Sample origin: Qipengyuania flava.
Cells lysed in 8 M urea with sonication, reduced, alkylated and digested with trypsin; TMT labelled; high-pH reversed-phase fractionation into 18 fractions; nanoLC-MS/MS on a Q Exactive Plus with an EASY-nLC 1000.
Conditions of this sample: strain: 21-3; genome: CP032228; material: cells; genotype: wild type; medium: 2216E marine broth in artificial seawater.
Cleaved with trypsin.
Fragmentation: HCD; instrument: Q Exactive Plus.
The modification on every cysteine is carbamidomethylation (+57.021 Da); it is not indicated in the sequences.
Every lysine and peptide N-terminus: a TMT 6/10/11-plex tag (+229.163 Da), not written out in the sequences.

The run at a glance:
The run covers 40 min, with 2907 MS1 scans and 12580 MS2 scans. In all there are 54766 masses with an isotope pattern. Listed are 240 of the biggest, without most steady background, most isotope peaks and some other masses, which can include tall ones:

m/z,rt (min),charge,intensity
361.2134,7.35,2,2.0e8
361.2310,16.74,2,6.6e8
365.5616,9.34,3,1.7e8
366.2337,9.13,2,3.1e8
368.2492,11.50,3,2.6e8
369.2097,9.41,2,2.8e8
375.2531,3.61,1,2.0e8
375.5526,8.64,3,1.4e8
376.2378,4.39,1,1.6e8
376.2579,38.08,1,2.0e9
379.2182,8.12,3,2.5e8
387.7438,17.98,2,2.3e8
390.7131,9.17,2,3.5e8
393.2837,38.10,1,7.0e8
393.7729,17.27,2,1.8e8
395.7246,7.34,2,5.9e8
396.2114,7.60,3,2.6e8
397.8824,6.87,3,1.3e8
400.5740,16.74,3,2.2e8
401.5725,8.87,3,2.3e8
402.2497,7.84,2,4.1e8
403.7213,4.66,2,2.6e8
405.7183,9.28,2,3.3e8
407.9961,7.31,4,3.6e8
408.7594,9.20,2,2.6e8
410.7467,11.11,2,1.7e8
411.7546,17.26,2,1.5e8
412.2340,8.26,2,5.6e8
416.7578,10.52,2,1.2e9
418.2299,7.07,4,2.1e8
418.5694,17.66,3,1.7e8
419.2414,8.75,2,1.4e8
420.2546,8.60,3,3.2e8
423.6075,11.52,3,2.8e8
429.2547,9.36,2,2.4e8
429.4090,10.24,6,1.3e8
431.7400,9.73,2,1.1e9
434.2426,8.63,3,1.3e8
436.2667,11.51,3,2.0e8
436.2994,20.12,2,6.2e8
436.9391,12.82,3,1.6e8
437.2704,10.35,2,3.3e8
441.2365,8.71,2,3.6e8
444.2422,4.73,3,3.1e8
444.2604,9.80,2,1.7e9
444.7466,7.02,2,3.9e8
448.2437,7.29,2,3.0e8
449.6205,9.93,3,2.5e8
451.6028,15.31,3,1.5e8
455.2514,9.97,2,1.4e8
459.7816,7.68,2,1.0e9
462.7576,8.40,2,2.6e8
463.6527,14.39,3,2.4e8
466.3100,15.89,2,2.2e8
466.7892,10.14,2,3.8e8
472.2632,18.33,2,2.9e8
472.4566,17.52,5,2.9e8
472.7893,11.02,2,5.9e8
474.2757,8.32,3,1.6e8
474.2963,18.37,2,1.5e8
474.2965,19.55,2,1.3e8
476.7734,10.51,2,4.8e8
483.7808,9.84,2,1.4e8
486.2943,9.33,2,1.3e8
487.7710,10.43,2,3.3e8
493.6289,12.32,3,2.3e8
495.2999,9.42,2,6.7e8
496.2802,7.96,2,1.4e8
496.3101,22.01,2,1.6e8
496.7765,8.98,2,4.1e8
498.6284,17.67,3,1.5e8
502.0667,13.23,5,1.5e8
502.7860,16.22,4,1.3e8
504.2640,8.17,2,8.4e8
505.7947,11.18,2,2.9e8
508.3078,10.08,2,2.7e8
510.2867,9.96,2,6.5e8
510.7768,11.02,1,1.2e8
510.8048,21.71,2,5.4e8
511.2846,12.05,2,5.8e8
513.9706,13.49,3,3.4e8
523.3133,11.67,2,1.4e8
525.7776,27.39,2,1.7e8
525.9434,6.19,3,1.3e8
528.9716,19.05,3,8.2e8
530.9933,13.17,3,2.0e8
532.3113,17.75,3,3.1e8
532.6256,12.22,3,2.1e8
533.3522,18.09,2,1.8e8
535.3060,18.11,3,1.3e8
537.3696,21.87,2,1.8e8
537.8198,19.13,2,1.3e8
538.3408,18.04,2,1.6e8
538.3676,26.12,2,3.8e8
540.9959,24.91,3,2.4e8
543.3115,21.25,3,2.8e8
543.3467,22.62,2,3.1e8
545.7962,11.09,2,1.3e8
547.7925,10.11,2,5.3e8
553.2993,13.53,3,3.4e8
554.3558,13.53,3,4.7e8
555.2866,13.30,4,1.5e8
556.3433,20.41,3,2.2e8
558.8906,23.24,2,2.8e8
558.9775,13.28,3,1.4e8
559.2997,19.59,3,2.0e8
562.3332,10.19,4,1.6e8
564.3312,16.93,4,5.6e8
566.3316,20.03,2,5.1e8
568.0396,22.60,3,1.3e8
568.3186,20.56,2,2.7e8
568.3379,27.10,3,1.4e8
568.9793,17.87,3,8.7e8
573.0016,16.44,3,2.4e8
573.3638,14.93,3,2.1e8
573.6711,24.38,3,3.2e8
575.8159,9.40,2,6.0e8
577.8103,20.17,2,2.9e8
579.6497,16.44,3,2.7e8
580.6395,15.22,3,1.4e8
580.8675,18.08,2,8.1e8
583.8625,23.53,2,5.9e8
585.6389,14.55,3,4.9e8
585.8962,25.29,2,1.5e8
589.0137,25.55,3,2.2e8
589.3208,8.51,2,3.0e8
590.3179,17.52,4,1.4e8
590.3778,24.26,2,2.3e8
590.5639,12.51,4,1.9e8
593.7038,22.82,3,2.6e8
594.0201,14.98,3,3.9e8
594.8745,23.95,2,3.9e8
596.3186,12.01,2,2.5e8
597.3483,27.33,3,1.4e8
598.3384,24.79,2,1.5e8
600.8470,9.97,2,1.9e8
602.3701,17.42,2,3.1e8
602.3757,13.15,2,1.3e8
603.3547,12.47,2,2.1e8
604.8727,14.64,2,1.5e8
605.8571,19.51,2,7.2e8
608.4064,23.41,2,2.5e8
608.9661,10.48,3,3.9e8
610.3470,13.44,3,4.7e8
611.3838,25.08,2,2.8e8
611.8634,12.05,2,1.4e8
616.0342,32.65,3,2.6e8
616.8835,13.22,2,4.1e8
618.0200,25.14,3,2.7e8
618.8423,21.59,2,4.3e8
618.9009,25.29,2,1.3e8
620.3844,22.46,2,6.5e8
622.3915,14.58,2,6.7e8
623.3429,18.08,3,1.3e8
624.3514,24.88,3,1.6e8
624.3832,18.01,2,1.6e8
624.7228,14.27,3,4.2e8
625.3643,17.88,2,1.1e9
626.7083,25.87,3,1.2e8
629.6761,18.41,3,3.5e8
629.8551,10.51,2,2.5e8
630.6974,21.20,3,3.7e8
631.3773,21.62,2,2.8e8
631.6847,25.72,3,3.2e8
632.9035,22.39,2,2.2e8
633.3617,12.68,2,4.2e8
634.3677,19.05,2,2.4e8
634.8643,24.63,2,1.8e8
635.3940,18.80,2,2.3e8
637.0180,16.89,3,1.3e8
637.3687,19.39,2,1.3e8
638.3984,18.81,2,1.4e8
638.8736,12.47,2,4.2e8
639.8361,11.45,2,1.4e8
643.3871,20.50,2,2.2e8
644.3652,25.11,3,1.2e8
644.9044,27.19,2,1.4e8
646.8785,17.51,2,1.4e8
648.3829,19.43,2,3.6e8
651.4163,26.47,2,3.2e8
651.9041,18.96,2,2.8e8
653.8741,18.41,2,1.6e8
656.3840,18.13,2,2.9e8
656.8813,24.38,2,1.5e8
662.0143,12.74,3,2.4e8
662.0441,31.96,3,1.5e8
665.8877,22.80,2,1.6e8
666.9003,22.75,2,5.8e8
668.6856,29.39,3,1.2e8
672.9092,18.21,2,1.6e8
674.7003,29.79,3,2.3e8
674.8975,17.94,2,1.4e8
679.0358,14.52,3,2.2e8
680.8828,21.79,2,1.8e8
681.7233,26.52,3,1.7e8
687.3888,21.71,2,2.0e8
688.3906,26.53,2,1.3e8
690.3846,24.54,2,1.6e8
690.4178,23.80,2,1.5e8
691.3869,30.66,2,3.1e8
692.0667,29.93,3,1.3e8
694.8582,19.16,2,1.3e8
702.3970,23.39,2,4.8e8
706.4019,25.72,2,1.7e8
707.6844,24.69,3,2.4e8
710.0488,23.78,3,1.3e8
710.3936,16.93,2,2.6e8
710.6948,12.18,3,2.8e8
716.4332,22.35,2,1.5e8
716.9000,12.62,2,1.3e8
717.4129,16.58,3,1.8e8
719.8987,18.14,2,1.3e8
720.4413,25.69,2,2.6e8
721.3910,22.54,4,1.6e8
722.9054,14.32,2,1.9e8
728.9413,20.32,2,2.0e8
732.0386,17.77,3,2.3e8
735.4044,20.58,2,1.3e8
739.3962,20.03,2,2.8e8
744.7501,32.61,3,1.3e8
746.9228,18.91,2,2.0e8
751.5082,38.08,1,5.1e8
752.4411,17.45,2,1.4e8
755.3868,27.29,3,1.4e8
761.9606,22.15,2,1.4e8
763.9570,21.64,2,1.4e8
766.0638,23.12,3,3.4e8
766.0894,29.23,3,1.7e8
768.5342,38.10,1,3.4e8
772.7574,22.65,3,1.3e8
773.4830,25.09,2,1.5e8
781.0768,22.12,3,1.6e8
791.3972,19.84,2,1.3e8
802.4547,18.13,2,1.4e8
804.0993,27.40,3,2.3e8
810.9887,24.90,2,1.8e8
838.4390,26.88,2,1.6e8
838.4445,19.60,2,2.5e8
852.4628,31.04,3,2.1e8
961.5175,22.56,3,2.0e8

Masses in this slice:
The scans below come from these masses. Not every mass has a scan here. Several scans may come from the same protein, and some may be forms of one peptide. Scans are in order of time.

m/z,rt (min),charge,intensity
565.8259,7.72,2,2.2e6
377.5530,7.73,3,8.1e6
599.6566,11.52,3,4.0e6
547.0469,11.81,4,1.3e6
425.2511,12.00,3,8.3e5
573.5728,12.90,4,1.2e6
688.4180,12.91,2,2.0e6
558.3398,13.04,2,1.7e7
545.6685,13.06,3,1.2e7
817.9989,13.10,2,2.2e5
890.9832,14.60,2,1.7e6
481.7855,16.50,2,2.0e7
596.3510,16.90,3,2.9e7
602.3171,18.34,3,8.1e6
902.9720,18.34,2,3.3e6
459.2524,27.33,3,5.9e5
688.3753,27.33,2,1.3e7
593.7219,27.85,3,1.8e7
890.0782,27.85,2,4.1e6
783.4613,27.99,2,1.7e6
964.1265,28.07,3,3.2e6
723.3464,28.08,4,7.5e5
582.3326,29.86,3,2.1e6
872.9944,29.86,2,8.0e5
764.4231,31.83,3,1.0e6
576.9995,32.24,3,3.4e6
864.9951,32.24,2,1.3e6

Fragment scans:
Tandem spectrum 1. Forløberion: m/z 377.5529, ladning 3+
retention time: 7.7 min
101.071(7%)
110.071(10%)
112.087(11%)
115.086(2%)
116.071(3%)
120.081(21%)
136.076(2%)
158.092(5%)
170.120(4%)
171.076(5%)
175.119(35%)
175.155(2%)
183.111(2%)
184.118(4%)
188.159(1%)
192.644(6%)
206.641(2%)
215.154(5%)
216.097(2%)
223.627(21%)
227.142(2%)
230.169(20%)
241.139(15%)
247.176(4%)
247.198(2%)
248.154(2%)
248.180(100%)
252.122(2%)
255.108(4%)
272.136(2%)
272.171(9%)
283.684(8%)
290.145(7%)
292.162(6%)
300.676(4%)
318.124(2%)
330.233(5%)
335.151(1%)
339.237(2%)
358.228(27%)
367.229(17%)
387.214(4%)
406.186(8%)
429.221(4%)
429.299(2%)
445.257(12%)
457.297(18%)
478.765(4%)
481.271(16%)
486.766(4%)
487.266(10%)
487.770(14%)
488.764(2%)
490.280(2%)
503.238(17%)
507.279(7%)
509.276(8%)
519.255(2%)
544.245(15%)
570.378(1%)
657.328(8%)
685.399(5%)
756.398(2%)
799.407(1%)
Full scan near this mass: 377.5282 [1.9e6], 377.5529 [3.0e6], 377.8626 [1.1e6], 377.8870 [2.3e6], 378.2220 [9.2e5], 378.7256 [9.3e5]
Proposed sequence: QVLDRDR (prob. 0.99)
Labelled peaks:
Imm-Q: 101.071
Imm-R-17: 112.087
y(1)-17: 158.092
y(1): 175.119
y(3)(2+): 223.627
tag ion: 230.169
y(2)-18: 272.136
y(2): 290.145
a(1): 330.233
b(1): 358.228
y(6)(2+): 387.214
y(3)-17: 429.221
a(2): 429.299
b(2): 457.297
b(6)(2+): 478.765
y(4)-17: 544.245
b(3): 570.378
y(5)-17: 657.328
b(4): 685.399
y(6)-17: 756.398

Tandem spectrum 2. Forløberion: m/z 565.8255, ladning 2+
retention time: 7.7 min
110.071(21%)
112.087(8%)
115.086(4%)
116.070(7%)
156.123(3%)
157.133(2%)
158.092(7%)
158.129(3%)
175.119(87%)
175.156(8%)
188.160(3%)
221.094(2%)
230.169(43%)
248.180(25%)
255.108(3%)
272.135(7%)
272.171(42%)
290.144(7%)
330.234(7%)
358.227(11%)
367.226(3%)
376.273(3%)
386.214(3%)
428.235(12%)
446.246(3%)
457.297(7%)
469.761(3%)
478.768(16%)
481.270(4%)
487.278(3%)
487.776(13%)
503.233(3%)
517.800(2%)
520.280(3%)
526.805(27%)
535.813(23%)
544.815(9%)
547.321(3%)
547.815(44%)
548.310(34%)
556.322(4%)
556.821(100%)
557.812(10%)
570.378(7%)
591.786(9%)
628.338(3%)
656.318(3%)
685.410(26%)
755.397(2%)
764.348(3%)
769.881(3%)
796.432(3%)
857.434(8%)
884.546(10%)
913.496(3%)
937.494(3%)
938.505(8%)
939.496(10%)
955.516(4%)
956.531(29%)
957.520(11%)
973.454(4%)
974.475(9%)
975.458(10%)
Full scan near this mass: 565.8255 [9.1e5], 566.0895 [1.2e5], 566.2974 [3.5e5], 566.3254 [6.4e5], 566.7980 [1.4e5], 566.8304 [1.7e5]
Same neutral mass as scan 1, at another charge and at about the same time. Shared peaks include that scan's b(1), b(2), b(3), b(4), b(6)(2+), y(1) and y(2).
Proposed sequence: QVLDRDR (prob. 0.98)
Labelled peaks:
Imm-R-17: 112.087
y(1)-17: 158.092
y(1): 175.119
tag ion: 230.169
y(2)-18: 272.135
y(2): 290.144
a(1): 330.234
b(1): 358.227
y(3)-18: 428.235
y(3): 446.246
b(2): 457.297
b(6)-18(2+): 469.761
b(6)(2+): 478.768
p-18(2+): 556.821
b(3): 570.378
b(4): 685.410
b(6)-17: 939.496
b(6): 956.531

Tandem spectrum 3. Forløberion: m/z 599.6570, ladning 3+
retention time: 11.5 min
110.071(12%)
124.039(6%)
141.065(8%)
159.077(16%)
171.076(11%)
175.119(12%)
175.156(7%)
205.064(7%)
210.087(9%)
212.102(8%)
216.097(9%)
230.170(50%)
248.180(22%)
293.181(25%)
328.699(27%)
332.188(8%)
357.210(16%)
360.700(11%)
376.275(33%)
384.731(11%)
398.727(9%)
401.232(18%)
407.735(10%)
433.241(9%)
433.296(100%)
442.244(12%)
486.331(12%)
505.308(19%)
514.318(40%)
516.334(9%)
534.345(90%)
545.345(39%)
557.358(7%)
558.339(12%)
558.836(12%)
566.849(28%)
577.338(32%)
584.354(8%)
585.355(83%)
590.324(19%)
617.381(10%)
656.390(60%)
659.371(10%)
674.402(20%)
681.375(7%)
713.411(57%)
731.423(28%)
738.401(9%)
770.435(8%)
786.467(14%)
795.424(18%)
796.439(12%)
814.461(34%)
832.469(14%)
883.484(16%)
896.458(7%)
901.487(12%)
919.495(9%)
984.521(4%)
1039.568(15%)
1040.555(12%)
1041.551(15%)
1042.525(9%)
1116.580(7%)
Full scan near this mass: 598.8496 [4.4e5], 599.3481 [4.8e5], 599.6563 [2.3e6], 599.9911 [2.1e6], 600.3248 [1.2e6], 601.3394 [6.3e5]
Proposed sequence: GNLAAGTSTGGM[+15.9949]TGK (prob. 0.99)
Labelled peaks:
int. GT-18: 141.065
int. GT: 159.077
int. GM[+15.9949]: 205.064
int. TGG: 216.097
tag ion: 230.170
y(4)-18(2+): 332.188
y(5)-18(2+): 360.700
y(1): 376.275
b(2): 401.232
y(2): 433.296
b(3): 514.318
y(3)-18: 516.334
y(3): 534.345
a(4): 557.358
b(4): 585.355
y(4)-64: 617.381
b(5): 656.390
y(5)-64: 674.402
y(4): 681.375
b(6): 713.411
y(6)-64: 731.423
y(5): 738.401
a(7): 786.467
y(6): 795.424
b(7)-18: 796.439
b(7): 814.461
y(7)-64: 832.469
b(8)-18: 883.484
y(7): 896.458
b(8): 901.487
b(9)-18: 984.521
b(10)-18: 1041.551
b(10)-17: 1042.525
b(11): 1116.580

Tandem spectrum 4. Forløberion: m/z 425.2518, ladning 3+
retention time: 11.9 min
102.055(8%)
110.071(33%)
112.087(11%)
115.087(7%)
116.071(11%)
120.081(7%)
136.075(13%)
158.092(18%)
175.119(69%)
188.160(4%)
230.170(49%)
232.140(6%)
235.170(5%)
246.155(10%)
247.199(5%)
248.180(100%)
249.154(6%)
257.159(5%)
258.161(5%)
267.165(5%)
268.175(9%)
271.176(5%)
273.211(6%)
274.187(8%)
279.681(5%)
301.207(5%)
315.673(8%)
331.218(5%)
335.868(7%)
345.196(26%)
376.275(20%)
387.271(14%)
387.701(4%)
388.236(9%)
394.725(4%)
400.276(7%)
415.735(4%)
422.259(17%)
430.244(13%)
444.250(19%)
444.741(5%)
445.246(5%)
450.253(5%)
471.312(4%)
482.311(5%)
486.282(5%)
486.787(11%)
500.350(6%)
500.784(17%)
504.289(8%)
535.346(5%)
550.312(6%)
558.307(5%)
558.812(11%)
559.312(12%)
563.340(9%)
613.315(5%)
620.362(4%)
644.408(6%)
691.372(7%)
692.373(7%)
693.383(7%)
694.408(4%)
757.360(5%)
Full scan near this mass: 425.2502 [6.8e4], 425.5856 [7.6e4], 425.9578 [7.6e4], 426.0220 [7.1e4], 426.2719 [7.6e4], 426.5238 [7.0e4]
Proposed sequence: ERDGSLLVR (prob. 0.99)
Labelled peaks:
Imm-E: 102.055
Imm-R-17: 112.087
y(1)-17: 158.092
y(1): 175.119
tag ion: 230.170
b(2)-18(2+): 249.154
y(2)-17: 257.159
b(2)(2+): 258.161
y(2): 274.187
b(3)(2+): 315.673
a(1): 331.218
y(3): 387.271
b(5)(2+): 387.701
y(4): 500.350
b(7)(2+): 500.784
b(8)(2+): 550.312
b(3)-17: 613.315
y(6): 644.408
b(5)-17: 757.360

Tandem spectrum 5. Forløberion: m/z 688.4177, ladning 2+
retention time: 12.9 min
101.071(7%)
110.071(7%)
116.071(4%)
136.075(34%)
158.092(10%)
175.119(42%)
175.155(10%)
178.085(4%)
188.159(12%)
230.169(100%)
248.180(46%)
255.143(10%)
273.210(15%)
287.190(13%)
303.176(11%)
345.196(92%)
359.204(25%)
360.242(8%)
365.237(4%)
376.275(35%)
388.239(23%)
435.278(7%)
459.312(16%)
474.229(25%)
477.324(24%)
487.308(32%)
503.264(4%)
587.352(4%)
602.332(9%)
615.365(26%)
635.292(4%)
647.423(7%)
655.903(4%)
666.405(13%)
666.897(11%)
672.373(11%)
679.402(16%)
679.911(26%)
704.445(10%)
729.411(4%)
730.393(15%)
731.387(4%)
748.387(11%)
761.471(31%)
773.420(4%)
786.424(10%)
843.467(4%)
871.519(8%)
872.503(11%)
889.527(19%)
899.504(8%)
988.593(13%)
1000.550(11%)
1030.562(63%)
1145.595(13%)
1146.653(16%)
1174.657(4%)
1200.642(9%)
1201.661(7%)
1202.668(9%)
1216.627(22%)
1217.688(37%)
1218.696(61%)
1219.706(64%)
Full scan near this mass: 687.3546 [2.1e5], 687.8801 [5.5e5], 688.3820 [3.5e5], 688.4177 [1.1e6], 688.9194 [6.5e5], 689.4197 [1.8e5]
Proposed sequence: GDEVRLTK (prob. 0.40)
Labelled peaks:
tag ion: 230.169
b(1): 287.190
y(4)-17(2+): 365.237
y(1): 376.275
y(2)-18: 459.312
y(2): 477.324
a(3): 503.264
p-18(2+): 679.402
p-17(2+): 679.911
b(5): 786.424
a(6): 871.519
b(6): 899.504
b(7): 1000.550

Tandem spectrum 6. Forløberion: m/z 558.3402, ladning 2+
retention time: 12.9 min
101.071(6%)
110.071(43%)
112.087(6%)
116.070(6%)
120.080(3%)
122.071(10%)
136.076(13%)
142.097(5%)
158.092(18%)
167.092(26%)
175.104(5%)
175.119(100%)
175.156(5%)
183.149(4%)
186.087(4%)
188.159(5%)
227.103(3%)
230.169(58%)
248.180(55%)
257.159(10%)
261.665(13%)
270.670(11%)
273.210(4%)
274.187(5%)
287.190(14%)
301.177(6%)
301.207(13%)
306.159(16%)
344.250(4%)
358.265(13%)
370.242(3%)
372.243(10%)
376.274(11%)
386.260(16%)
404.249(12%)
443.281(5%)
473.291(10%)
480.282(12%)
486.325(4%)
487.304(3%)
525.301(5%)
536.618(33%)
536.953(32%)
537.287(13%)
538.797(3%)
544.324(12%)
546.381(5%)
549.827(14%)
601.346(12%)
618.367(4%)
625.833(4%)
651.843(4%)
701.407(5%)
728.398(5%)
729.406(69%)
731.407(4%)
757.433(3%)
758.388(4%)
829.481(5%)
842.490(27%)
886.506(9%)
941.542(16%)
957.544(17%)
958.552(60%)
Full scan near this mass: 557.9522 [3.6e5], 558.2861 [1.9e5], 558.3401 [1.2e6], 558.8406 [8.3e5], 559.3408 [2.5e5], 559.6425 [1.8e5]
Proposed sequence: GVSAGQIVR (prob. 0.99)
Labelled peaks:
Imm-Q: 101.071
Imm-R-17: 112.087
y(1)-17: 158.092
y(1): 175.119
tag ion: 230.169
y(2)-17: 257.159
y(2): 274.187
b(1): 287.190
a(2): 358.265
y(3)-17: 370.242
b(2): 386.260
b(3): 473.291
b(4): 544.324
p-17(2+): 549.827
b(5): 601.346
a(6): 701.407
b(6): 729.406
y(8): 829.481
b(7): 842.490

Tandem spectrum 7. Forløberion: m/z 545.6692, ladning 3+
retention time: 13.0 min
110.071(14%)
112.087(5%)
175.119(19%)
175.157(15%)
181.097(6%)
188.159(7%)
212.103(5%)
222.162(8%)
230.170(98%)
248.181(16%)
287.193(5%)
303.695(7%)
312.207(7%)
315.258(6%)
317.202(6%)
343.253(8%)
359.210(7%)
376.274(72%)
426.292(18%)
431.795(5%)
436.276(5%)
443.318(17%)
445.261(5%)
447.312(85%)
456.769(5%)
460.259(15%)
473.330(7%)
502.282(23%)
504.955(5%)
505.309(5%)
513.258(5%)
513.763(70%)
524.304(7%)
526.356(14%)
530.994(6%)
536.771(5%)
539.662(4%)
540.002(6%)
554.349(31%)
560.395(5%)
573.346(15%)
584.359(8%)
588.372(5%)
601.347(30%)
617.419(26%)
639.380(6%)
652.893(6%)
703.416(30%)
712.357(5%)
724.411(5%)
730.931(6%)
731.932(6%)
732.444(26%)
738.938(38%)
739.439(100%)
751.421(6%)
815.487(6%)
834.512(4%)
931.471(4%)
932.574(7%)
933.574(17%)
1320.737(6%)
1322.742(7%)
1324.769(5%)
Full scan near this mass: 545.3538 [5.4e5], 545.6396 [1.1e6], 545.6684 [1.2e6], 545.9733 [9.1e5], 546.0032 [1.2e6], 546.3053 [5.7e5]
Proposed sequence: TELAEKEK (prob. 0.90)
Labelled peaks:
tag ion: 230.170
y(1): 376.274
y(3)(2+): 431.795
b(2): 460.259
p-18(3+): 539.662
b(3): 573.346
y(6)(2+): 588.372
y(7)(2+): 652.893

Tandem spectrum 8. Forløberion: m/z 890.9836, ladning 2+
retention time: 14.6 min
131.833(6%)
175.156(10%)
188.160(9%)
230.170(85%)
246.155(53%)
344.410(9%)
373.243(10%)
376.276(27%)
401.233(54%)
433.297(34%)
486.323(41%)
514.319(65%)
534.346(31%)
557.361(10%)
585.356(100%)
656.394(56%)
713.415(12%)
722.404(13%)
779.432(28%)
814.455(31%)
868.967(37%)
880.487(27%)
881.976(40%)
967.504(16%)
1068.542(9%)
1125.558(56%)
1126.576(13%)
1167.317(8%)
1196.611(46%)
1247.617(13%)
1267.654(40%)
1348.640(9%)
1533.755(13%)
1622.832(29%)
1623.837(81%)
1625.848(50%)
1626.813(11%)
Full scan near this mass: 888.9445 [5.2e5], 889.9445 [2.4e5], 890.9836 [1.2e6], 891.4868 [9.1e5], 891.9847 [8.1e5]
Relative to scan 3, the neutral mass is about 16.00 Da lighter. Shared peaks include scan 3's b(3), b(4), b(5), b(6), b(7), y(1), y(2) and y(3). Shifted by that mass: that scan's y(5) to 722.404, y(6) to 779.432.
Proposed sequence: GNLAAGTSTGGMTGK (prob. 0.99)
Labelled peaks:
tag ion: 230.170
a(2): 373.243
y(1): 376.276
b(2): 401.233
y(2): 433.297
a(3): 486.323
b(3): 514.319
y(3): 534.346
a(4): 557.361
b(4): 585.356
b(5): 656.394
b(6): 713.415
y(5): 722.404
y(6): 779.432
b(7): 814.455
y(7): 880.487
p-18(2+): 881.976
y(8): 967.504
y(9): 1068.542
y(10): 1125.558
y(11): 1196.611
b(12): 1247.617
y(12): 1267.654

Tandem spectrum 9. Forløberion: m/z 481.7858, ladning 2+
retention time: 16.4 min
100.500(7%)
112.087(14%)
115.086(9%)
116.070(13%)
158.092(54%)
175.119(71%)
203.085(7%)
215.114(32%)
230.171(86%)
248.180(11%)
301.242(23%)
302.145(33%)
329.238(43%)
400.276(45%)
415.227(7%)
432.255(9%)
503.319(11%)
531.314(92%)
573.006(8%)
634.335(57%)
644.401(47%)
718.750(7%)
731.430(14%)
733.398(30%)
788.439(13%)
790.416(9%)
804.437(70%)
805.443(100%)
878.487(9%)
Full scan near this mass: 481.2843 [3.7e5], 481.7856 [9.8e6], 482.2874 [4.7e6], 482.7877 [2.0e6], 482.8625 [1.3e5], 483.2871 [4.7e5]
Proposed sequence: VAMLSGR (prob. 0.99)
Labelled peaks:
Imm-R-17: 112.087
y(1)-17: 158.092
y(1): 175.119
int. AM: 203.085
y(2)-17: 215.114
tag ion: 230.171
a(1): 301.242
y(3)-17: 302.145
b(1): 329.238
b(2): 400.276
y(4)-17: 415.227
y(4): 432.255
a(3): 503.319
b(3): 531.314
y(6): 634.335
b(4): 644.401
b(5): 731.430
b(6): 788.439

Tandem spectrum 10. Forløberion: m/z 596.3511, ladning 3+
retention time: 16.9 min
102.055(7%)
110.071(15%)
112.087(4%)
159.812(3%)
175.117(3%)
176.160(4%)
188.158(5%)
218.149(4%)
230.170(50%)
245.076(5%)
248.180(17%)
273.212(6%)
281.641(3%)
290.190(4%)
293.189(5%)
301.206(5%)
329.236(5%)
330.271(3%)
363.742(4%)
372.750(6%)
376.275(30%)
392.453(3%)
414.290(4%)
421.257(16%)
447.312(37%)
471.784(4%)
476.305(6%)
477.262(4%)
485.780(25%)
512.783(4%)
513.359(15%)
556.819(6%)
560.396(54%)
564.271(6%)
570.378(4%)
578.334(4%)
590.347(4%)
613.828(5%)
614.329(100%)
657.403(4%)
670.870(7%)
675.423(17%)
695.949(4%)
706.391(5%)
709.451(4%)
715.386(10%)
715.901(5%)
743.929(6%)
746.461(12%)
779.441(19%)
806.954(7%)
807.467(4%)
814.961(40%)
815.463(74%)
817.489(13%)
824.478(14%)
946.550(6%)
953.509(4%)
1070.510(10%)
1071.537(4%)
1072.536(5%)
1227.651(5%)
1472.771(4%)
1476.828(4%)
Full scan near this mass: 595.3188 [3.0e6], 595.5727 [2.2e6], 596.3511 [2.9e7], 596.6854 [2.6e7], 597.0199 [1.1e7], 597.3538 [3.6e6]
Proposed sequence: ALVGRDEAADLAK (prob. 0.99)
Labelled peaks:
Imm-E: 102.055
Imm-R-17: 112.087
tag ion: 230.170
int. DE: 245.076
a(1): 273.212
b(1): 301.206
b(5)(2+): 363.742
y(1): 376.275
b(2): 414.290
b(6)(2+): 421.257
y(2): 447.312
b(7)-17(2+): 477.262
b(7)(2+): 485.780
b(8)-17(2+): 512.783
b(3): 513.359
b(9)(2+): 556.819
y(3): 560.396
b(4): 570.378
p-18(3+): 590.347
b(10)(2+): 614.329
y(4)-18: 657.403
b(11)(2+): 670.870
y(4): 675.423
b(12)(2+): 706.391
b(5)-17: 709.451
y(12)(2+): 743.929
y(5): 746.461
y(6): 817.489
b(6)-17: 824.478
y(7): 946.550
b(10): 1227.651

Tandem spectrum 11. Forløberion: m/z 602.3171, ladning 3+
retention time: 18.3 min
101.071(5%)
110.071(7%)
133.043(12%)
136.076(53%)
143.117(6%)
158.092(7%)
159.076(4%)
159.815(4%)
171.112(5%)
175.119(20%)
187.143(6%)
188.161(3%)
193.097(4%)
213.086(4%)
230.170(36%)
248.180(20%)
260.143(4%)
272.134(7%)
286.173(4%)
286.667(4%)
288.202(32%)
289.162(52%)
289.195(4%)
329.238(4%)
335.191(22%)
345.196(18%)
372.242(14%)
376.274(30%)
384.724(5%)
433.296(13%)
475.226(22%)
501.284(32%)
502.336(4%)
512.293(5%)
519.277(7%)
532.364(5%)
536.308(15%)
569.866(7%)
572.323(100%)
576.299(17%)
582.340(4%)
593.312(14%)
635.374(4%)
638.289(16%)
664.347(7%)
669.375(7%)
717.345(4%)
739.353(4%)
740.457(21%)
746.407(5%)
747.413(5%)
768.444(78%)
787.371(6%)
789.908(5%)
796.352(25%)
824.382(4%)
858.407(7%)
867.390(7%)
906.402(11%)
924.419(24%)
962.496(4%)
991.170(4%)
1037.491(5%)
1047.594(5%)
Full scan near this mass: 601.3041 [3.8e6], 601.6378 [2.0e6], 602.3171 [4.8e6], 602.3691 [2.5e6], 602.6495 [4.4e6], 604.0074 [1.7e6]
Proposed sequence: VGDAPVIGAGTYADNR (prob. 0.99)
Labelled peaks:
Imm-Y: 136.076
int. IG-28: 143.117
y(1)-17: 158.092
int. GT: 159.076
int. IG: 171.112
y(1): 175.119
tag ion: 230.170
y(2)-17: 272.134
y(2): 289.162
b(1): 329.238
y(4): 475.226
b(3): 501.284
b(4): 572.323
y(5): 638.289
b(5): 669.375
b(6): 768.444
y(7): 796.352
y(8): 867.390
y(9)-18: 906.402
y(9): 924.419
y(10): 1037.491

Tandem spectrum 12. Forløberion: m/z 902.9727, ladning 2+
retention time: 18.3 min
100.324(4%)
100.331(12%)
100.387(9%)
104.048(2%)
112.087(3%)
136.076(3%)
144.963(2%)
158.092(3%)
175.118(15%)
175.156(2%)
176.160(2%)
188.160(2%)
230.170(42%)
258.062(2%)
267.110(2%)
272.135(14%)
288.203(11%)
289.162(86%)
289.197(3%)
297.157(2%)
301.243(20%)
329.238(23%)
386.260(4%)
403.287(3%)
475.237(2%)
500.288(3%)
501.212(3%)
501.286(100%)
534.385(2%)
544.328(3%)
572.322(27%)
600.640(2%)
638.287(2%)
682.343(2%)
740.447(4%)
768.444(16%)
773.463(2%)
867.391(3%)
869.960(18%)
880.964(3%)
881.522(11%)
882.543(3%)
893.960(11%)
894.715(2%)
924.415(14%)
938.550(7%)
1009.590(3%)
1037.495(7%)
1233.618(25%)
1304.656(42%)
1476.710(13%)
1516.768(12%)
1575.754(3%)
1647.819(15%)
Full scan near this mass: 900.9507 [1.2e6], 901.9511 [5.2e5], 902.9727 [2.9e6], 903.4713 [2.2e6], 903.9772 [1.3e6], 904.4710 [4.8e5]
The same neutral mass as scan 11, in a different charge state and at about the same time. Recurring here: that scan's b(4), b(6), y(1), y(2), y(5), y(8), y(9) and y(10).
Proposed sequence: VGDAPVIGAGTYADNR (prob. 0.99)
Labelled peaks:
Imm-R-17: 112.087
Imm-Y: 136.076
y(1)-17: 158.092
y(1): 175.118
tag ion: 230.170
y(2)-17: 272.135
y(2): 289.162
a(1): 301.243
b(1): 329.238
b(2): 386.260
b(3): 501.286
a(4): 544.328
b(4): 572.322
y(5): 638.287
a(6): 740.447
b(6): 768.444
y(8): 867.391
b(7): 881.522
p-18(2+): 893.960
y(9): 924.415
b(8): 938.550
b(9): 1009.590
y(10): 1037.495
y(12): 1233.618
y(13): 1304.656
y(15): 1476.710
b(14): 1516.768

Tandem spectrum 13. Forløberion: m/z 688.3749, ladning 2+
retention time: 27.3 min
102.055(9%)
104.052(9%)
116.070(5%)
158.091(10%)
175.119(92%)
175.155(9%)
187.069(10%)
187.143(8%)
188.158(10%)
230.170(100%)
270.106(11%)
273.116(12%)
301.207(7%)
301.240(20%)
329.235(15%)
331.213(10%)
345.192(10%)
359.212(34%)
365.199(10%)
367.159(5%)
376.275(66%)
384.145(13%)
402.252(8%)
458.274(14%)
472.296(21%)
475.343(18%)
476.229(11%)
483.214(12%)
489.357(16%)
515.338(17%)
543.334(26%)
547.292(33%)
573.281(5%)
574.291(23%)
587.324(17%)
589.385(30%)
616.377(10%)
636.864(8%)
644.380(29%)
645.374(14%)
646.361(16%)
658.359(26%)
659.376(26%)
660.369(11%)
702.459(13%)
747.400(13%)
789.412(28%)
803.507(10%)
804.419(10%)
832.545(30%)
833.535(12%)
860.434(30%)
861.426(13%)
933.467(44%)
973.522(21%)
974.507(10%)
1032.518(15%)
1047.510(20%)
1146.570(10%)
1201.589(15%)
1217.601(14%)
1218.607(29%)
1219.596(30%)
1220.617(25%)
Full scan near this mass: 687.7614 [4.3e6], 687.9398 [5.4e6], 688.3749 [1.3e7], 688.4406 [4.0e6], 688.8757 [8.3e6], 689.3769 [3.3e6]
Proposed sequence: VEEAMALIDR (prob. 0.99)
Labelled peaks:
Imm-E: 102.055
Imm-M: 104.052
y(1)-17: 158.091
y(1): 175.119
tag ion: 230.170
y(2)-17: 273.116
a(1): 301.240
b(1): 329.235
b(2): 458.274
b(3): 587.324
b(4): 658.359
b(5): 789.412
b(6): 860.434
b(7): 973.522
y(9): 1047.510
Probably co-isolated: TTDVTGEVILPEGTEM[+15.9949]VMPGDNVTINVK/5 at m/z 687.56, with y(1) 376.275, y(2) 475.343, b(3) 547.292, y(3) 589.385, b(4) 646.361, b(7) 933.467

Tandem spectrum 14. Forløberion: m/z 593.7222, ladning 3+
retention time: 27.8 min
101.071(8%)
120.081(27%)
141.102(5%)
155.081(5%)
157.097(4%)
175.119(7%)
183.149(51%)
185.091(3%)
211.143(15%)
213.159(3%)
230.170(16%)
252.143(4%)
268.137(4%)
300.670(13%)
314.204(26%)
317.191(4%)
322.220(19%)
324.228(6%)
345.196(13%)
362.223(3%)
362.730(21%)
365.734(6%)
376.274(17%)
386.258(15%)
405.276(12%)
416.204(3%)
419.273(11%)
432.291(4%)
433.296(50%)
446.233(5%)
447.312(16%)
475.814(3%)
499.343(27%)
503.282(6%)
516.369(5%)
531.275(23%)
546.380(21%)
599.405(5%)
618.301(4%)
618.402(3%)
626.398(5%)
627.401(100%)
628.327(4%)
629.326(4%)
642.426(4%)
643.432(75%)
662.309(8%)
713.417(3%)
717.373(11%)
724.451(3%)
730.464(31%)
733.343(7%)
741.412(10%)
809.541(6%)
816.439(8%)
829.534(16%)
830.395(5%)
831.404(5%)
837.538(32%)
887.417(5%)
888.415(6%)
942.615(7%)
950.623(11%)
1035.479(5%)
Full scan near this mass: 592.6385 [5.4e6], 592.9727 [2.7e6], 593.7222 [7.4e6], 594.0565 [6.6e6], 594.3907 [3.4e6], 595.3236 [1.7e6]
Proposed sequence: GVIQPIIVSPLGK (prob. 0.99)
Labelled peaks:
Imm-Q: 101.071
int. SP-28: 157.097
int. PI-28: 183.149
int. SP: 185.091
int. PI: 211.143
int. VI: 213.159
tag ion: 230.170
y(4)(2+): 322.220
int. PII: 324.228
y(5)(2+): 365.734
y(1): 376.274
b(2): 386.258
y(2): 433.296
b(3): 499.343
y(3): 546.380
a(4): 599.405
b(4): 627.401
y(4): 643.432
b(5): 724.451
y(5): 730.464
a(6): 809.541
y(6): 829.534
b(6): 837.538
y(7): 942.615
b(7): 950.623
Probably co-isolated: DWPIFGPASEEAAR/3 at m/z 592.30, with y(1) 175.119, y(3) 317.191, y(4) 446.233, b(2) 531.275, b(3) 628.327, y(6) 662.309, y(7) 733.343, b(4) 741.412, y(8) 830.395, y(9) 887.417

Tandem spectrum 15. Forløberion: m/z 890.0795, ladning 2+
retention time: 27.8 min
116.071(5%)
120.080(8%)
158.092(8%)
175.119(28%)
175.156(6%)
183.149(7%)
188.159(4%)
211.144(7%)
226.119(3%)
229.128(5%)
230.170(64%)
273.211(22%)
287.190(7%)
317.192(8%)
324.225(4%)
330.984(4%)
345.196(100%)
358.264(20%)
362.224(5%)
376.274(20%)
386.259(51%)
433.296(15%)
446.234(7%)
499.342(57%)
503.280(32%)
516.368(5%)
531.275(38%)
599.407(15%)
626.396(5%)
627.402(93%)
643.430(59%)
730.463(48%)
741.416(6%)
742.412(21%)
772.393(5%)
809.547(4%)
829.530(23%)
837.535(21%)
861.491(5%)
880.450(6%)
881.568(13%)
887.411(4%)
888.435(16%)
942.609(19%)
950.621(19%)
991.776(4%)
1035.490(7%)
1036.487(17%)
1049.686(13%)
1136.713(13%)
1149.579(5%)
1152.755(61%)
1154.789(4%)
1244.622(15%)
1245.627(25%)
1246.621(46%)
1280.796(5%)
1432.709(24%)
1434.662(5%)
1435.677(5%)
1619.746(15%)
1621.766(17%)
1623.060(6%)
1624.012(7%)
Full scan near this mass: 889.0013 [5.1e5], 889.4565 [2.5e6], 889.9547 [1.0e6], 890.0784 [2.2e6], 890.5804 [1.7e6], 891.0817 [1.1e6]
The same neutral mass as scan 14, at another charge and at about the same time. The peaks in common include that scan's b(6), b(7), y(1), y(2), y(4), y(5), y(6) and y(7).
Proposed sequence: GVIQPIIVSPLGK (prob. 0.99)
Labelled peaks:
int. PI-28: 183.149
int. PI: 211.144
int. QP: 226.119
tag ion: 230.170
b(1): 287.190
int. PII: 324.225
a(2): 358.264
y(1): 376.274
b(2): 386.259
y(2): 433.296
b(3): 499.342
a(4): 599.407
b(4): 627.402
y(4): 643.430
y(5): 730.463
a(6): 809.547
y(6): 829.530
b(6): 837.535
p-17(2+): 881.568
y(7): 942.609
b(7): 950.621
b(8): 1049.686
b(9): 1136.713
y(9): 1152.755
y(10): 1280.796

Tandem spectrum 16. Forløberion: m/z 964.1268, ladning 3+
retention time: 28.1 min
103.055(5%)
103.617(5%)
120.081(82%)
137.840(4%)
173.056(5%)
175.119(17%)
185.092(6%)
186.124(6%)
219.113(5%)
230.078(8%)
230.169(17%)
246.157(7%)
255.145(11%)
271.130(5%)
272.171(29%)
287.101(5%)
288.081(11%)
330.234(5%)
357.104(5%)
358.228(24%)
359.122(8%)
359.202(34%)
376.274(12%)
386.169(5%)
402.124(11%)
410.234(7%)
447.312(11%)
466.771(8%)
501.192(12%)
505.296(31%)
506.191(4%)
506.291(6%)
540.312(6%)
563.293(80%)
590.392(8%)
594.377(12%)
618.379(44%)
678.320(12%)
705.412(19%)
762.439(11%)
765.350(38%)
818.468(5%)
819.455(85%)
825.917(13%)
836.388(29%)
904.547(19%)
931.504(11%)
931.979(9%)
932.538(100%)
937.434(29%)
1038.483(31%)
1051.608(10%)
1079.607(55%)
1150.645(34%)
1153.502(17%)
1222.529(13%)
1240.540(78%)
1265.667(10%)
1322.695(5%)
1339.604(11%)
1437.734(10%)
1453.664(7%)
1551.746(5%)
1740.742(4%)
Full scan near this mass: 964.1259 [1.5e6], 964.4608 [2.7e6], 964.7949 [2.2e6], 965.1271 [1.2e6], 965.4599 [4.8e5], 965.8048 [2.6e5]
Proposed sequence: QFISGGLFAN[+0.9840]GDNVSDTTASDGFSPR (prob. 0.99)
Labelled peaks:
Imm-F: 120.081
int. N[+0.9840]G: 173.056
y(1): 175.119
int. SP: 185.092
int. FA: 219.113
int. DN: 230.078
tag ion: 230.169
y(2)-17: 255.145
y(2): 272.171
int. N[+0.9840]GD: 288.081
a(1): 330.234
b(1): 358.228
int. AN[+0.9840]GD: 359.122
y(3): 359.202
int. GDNV: 386.169
int. N[+0.9840]GDN: 402.124
b(2): 505.296
y(5): 563.293
b(3): 618.379
y(6): 678.320
b(4): 705.412
b(5): 762.439
y(7): 765.350
b(6): 819.455
y(8): 836.388
a(7): 904.547
b(7): 932.538
y(9): 937.434
y(10): 1038.483
a(8): 1051.608
b(8): 1079.607
b(9): 1150.645
y(11): 1153.502
y(12)-18: 1222.529
y(12): 1240.540
b(10): 1265.667
b(11): 1322.695
y(13): 1339.604
y(14): 1453.664
y(17): 1740.742

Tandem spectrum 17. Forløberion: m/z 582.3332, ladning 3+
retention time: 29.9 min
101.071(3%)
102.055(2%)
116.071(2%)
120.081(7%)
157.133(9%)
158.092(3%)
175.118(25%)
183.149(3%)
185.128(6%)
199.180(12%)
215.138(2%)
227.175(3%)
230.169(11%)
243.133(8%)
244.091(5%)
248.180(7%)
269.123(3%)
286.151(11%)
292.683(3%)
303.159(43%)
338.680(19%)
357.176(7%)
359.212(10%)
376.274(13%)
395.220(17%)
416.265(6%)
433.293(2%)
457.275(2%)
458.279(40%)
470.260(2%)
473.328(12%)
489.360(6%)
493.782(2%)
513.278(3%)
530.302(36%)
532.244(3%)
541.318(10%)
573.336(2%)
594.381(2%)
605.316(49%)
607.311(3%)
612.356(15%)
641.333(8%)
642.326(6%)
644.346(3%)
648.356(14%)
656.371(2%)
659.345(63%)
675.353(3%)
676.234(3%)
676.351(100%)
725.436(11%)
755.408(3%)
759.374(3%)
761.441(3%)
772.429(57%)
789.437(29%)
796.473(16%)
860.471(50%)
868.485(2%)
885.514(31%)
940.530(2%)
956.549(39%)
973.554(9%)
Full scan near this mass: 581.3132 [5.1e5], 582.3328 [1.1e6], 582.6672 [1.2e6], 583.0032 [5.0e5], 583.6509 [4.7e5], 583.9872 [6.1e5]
Proposed sequence: EVM[+15.9949]ALALIENLQR (prob. 0.99)
Labelled peaks:
Imm-Q: 101.071
Imm-E: 102.055
int. AL-28: 157.133
y(1)-17: 158.092
y(1): 175.118
int. AL: 185.128
int. LI-28: 199.180
int. IE-28: 215.138
int. LI: 227.175
tag ion: 230.169
int. IE: 243.133
int. EN: 244.091
y(2)-17: 286.151
int. IEN: 357.176
b(1): 359.212
b(2): 458.279
y(8)-17(2+): 470.260
y(4)-17: 513.278
y(4): 530.302
b(3)-64: 541.318
b(3): 605.316
b(4)-64: 612.356
y(5)-18: 641.333
a(4): 648.356
y(5): 659.345
b(4): 676.351
b(5)-64: 725.436
y(6)-17: 755.408
a(5): 761.441
y(6): 772.429
b(5): 789.437
b(6)-64: 796.473
b(6): 860.471
y(7)-17: 868.485
y(7): 885.514
y(8): 956.549
b(7): 973.554

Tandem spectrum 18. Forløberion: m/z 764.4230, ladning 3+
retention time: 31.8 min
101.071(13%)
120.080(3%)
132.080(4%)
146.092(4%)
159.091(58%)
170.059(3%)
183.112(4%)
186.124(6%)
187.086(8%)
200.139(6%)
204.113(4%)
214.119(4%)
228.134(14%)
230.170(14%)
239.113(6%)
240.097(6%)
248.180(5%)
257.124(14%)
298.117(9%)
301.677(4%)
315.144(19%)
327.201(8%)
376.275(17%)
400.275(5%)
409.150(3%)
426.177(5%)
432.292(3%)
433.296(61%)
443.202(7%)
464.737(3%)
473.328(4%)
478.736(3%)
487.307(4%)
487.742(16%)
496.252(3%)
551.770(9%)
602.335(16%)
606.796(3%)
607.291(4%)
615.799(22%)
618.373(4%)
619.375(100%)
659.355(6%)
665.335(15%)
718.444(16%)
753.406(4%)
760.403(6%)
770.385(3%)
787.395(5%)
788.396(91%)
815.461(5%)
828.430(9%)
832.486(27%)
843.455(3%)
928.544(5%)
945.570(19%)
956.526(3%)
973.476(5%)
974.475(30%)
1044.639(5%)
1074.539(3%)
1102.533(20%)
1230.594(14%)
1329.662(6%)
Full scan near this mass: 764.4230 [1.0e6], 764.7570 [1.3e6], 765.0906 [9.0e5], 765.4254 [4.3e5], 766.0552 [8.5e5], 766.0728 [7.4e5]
Proposed sequence: none found

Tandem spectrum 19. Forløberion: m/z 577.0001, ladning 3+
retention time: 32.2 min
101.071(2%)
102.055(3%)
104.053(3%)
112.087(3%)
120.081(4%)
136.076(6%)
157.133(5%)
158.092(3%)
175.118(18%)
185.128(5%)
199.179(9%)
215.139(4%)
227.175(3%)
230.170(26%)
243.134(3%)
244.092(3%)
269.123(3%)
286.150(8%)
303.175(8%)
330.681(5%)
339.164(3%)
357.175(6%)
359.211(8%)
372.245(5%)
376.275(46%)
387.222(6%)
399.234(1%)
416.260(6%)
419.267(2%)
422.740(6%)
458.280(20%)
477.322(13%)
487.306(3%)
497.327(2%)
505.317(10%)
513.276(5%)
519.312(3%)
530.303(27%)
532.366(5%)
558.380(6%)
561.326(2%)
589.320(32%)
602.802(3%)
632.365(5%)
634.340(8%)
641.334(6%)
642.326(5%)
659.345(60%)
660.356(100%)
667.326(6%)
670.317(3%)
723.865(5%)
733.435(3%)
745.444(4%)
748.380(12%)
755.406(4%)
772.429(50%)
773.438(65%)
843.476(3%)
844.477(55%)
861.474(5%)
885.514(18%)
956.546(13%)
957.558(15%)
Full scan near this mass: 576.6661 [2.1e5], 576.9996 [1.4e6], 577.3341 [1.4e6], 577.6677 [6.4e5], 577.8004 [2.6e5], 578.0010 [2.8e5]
Against scan 17, this peptide measures about 16.00 Da lighter. Shared peaks include scan 17's b(1), b(2), y(1), y(4), y(5), y(6), y(7) and y(8). Shifted by that mass: scan 17's b(3) to 589.320, b(4) to 660.356, b(5) to 773.438, b(6) to 844.477, b(7) to 957.558.
Proposed sequence: EVMALALIENLQR (prob. 0.99)
Labelled peaks:
Imm-Q: 101.071
Imm-E: 102.055
Imm-M: 104.053
Imm-R-17: 112.087
int. AL-28: 157.133
y(1)-17: 158.092
y(1): 175.118
int. AL: 185.128
int. LI-28: 199.179
int. IE-28: 215.139
int. LI: 227.175
tag ion: 230.170
int. IE: 243.134
int. EN: 244.092
y(2)-17: 286.150
y(2): 303.175
int. IEN-18: 339.164
int. IEN: 357.175
b(1): 359.211
y(3)-17: 399.234
y(3): 416.260
b(2): 458.280
y(4)-17: 513.276
y(4): 530.303
a(3): 561.326
b(3): 589.320
a(4): 632.365
y(5)-18: 641.334
y(5): 659.345
b(4): 660.356
a(5): 745.444
y(6)-17: 755.406
y(6): 772.429
b(5): 773.438
b(6): 844.477
y(7): 885.514
y(8): 956.546
b(7): 957.558

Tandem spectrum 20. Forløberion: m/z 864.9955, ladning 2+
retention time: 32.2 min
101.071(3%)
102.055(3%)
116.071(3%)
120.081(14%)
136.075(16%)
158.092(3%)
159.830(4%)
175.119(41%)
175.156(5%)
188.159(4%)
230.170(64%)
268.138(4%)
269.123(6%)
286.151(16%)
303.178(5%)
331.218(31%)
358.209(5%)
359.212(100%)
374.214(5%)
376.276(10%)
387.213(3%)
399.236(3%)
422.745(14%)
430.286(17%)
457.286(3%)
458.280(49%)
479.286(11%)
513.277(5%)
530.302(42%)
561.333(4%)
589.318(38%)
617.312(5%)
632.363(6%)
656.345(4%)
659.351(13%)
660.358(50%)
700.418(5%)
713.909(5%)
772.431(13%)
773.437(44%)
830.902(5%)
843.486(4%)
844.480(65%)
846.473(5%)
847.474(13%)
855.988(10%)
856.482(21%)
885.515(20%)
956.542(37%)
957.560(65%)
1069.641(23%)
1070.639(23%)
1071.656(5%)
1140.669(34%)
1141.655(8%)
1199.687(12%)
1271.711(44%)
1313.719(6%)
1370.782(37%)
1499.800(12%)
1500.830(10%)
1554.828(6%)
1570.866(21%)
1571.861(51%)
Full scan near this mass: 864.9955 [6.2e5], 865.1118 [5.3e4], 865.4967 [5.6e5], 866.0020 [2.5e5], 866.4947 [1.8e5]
Same neutral mass as scan 19, at another charge and at about the same time. Recurring here: scan 19's b(7), y(1), y(2), y(4), y(5), y(6), y(7) and y(8).
Proposed sequence: EVMALALIENLQR (prob. 0.99)
Labelled peaks:
Imm-Q: 101.071
Imm-E: 102.055
y(1)-17: 158.092
y(1): 175.119
tag ion: 230.170
y(2)-17: 286.151
y(2): 303.178
a(1): 331.218
b(1): 359.212
y(3)-17: 399.236
a(2): 430.286
b(2): 458.280
y(4)-17: 513.277
y(4): 530.302
a(3): 561.333
b(3): 589.318
a(4): 632.363
y(5): 659.351
b(4): 660.358
y(6): 772.431
b(5): 773.437
b(6): 844.480
p-18(2+): 855.988
p-17(2+): 856.482
y(7): 885.515
y(8): 956.542
b(7): 957.560
y(9): 1069.641
b(8): 1070.639
y(10): 1140.669
b(9): 1199.687
y(11): 1271.711
b(10): 1313.719
y(12): 1370.782

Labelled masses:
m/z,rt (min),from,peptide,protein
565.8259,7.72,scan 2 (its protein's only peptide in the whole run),QVLDRDR,Regulatory protein VirG (A0A222EQP3) (rests on one peptide)
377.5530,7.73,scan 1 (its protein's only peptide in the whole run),QVLDRDR,Regulatory protein VirG (A0A222EQP3) (rests on one peptide)
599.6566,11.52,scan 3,GNLAAGTSTGGM[+15.9949]TGK,asg
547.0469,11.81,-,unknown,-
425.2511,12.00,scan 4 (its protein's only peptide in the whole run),ERDGSLLVR,WYL domain-containing transcriptional regulator (A0A5P6N7B6) (rests on one peptide)
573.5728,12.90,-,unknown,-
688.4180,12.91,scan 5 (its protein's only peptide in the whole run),GDEVRLTK (only a guess),"Flavodoxin (A0A3T1CK78), if the peptide is right (rests on one peptide)"
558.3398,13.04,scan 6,GVSAGQIVR,TonB-dependent receptor (A0A5P6N8E9)
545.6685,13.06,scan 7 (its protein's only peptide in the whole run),TELAEKEK,GatB/YqeY domain-containing protein (A0A5P6NCJ1) (rests on one peptide)
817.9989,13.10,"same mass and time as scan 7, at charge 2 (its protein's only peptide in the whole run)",TELAEKEK,GatB/YqeY domain-containing protein (A0A5P6NCJ1) (rests on one peptide)
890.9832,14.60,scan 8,GNLAAGTSTGGMTGK,asg
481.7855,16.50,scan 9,VAMLSGR,pgi
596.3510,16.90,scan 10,ALVGRDEAADLAK,spo0J
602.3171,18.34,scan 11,VGDAPVIGAGTYADNR,asg
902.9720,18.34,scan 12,VGDAPVIGAGTYADNR,asg
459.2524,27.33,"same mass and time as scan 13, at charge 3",VEEAMALIDR,pgi
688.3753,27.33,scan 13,VEEAMALIDR,pgi
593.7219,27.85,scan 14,GVIQPIIVSPLGK,spo0J
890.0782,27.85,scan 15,GVIQPIIVSPLGK,spo0J
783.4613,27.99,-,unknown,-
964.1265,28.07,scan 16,QFISGGLFAN[+0.9840]GDNVSDTTASDGFSPR,TonB-dependent receptor (A0A5P6N8E9)
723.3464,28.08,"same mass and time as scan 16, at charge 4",QFISGGLFAN[+0.9840]GDNVSDTTASDGFSPR,TonB-dependent receptor (A0A5P6N8E9)
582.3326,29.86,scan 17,EVM[+15.9949]ALALIENLQR,spo0J
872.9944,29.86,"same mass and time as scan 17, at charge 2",EVM[+15.9949]ALALIENLQR,spo0J
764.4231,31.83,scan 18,unknown,-
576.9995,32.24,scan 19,EVMALALIENLQR,spo0J
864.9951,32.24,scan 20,EVMALALIENLQR,spo0J

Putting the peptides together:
- Scans 3, 8, 11 and 12: 2 peptides of Isoaspartyl peptidase/L-asparaginase (asg, A0A3T1CFY9, Qipengyuania flava). These scans cover residues 210-224 and 229-244 of its 353 residues.
- Scans 6 and 16: 2 peptides of TonB-dependent receptor (D0Y83_02310, A0A5P6N8E9, Qipengyuania flava). These scans cover residues 104-112 and 484-509 of its 796 residues.
- Scans 9 and 13: 2 peptides of Glucose-6-phosphate isomerase (pgi, A0A5P6NDI4, Qipengyuania flava). These scans cover residues 42-48 and 121-130 of its 520 residues.
- Scans 10, 14, 15, 17, 19 and 20: 3 peptides of Chromosome segregation DNA-binding protein (spo0J, A0A3T1CEZ5, Qipengyuania flava). These scans cover residues 96-108, 142-154 and 220-232 of its 323 residues.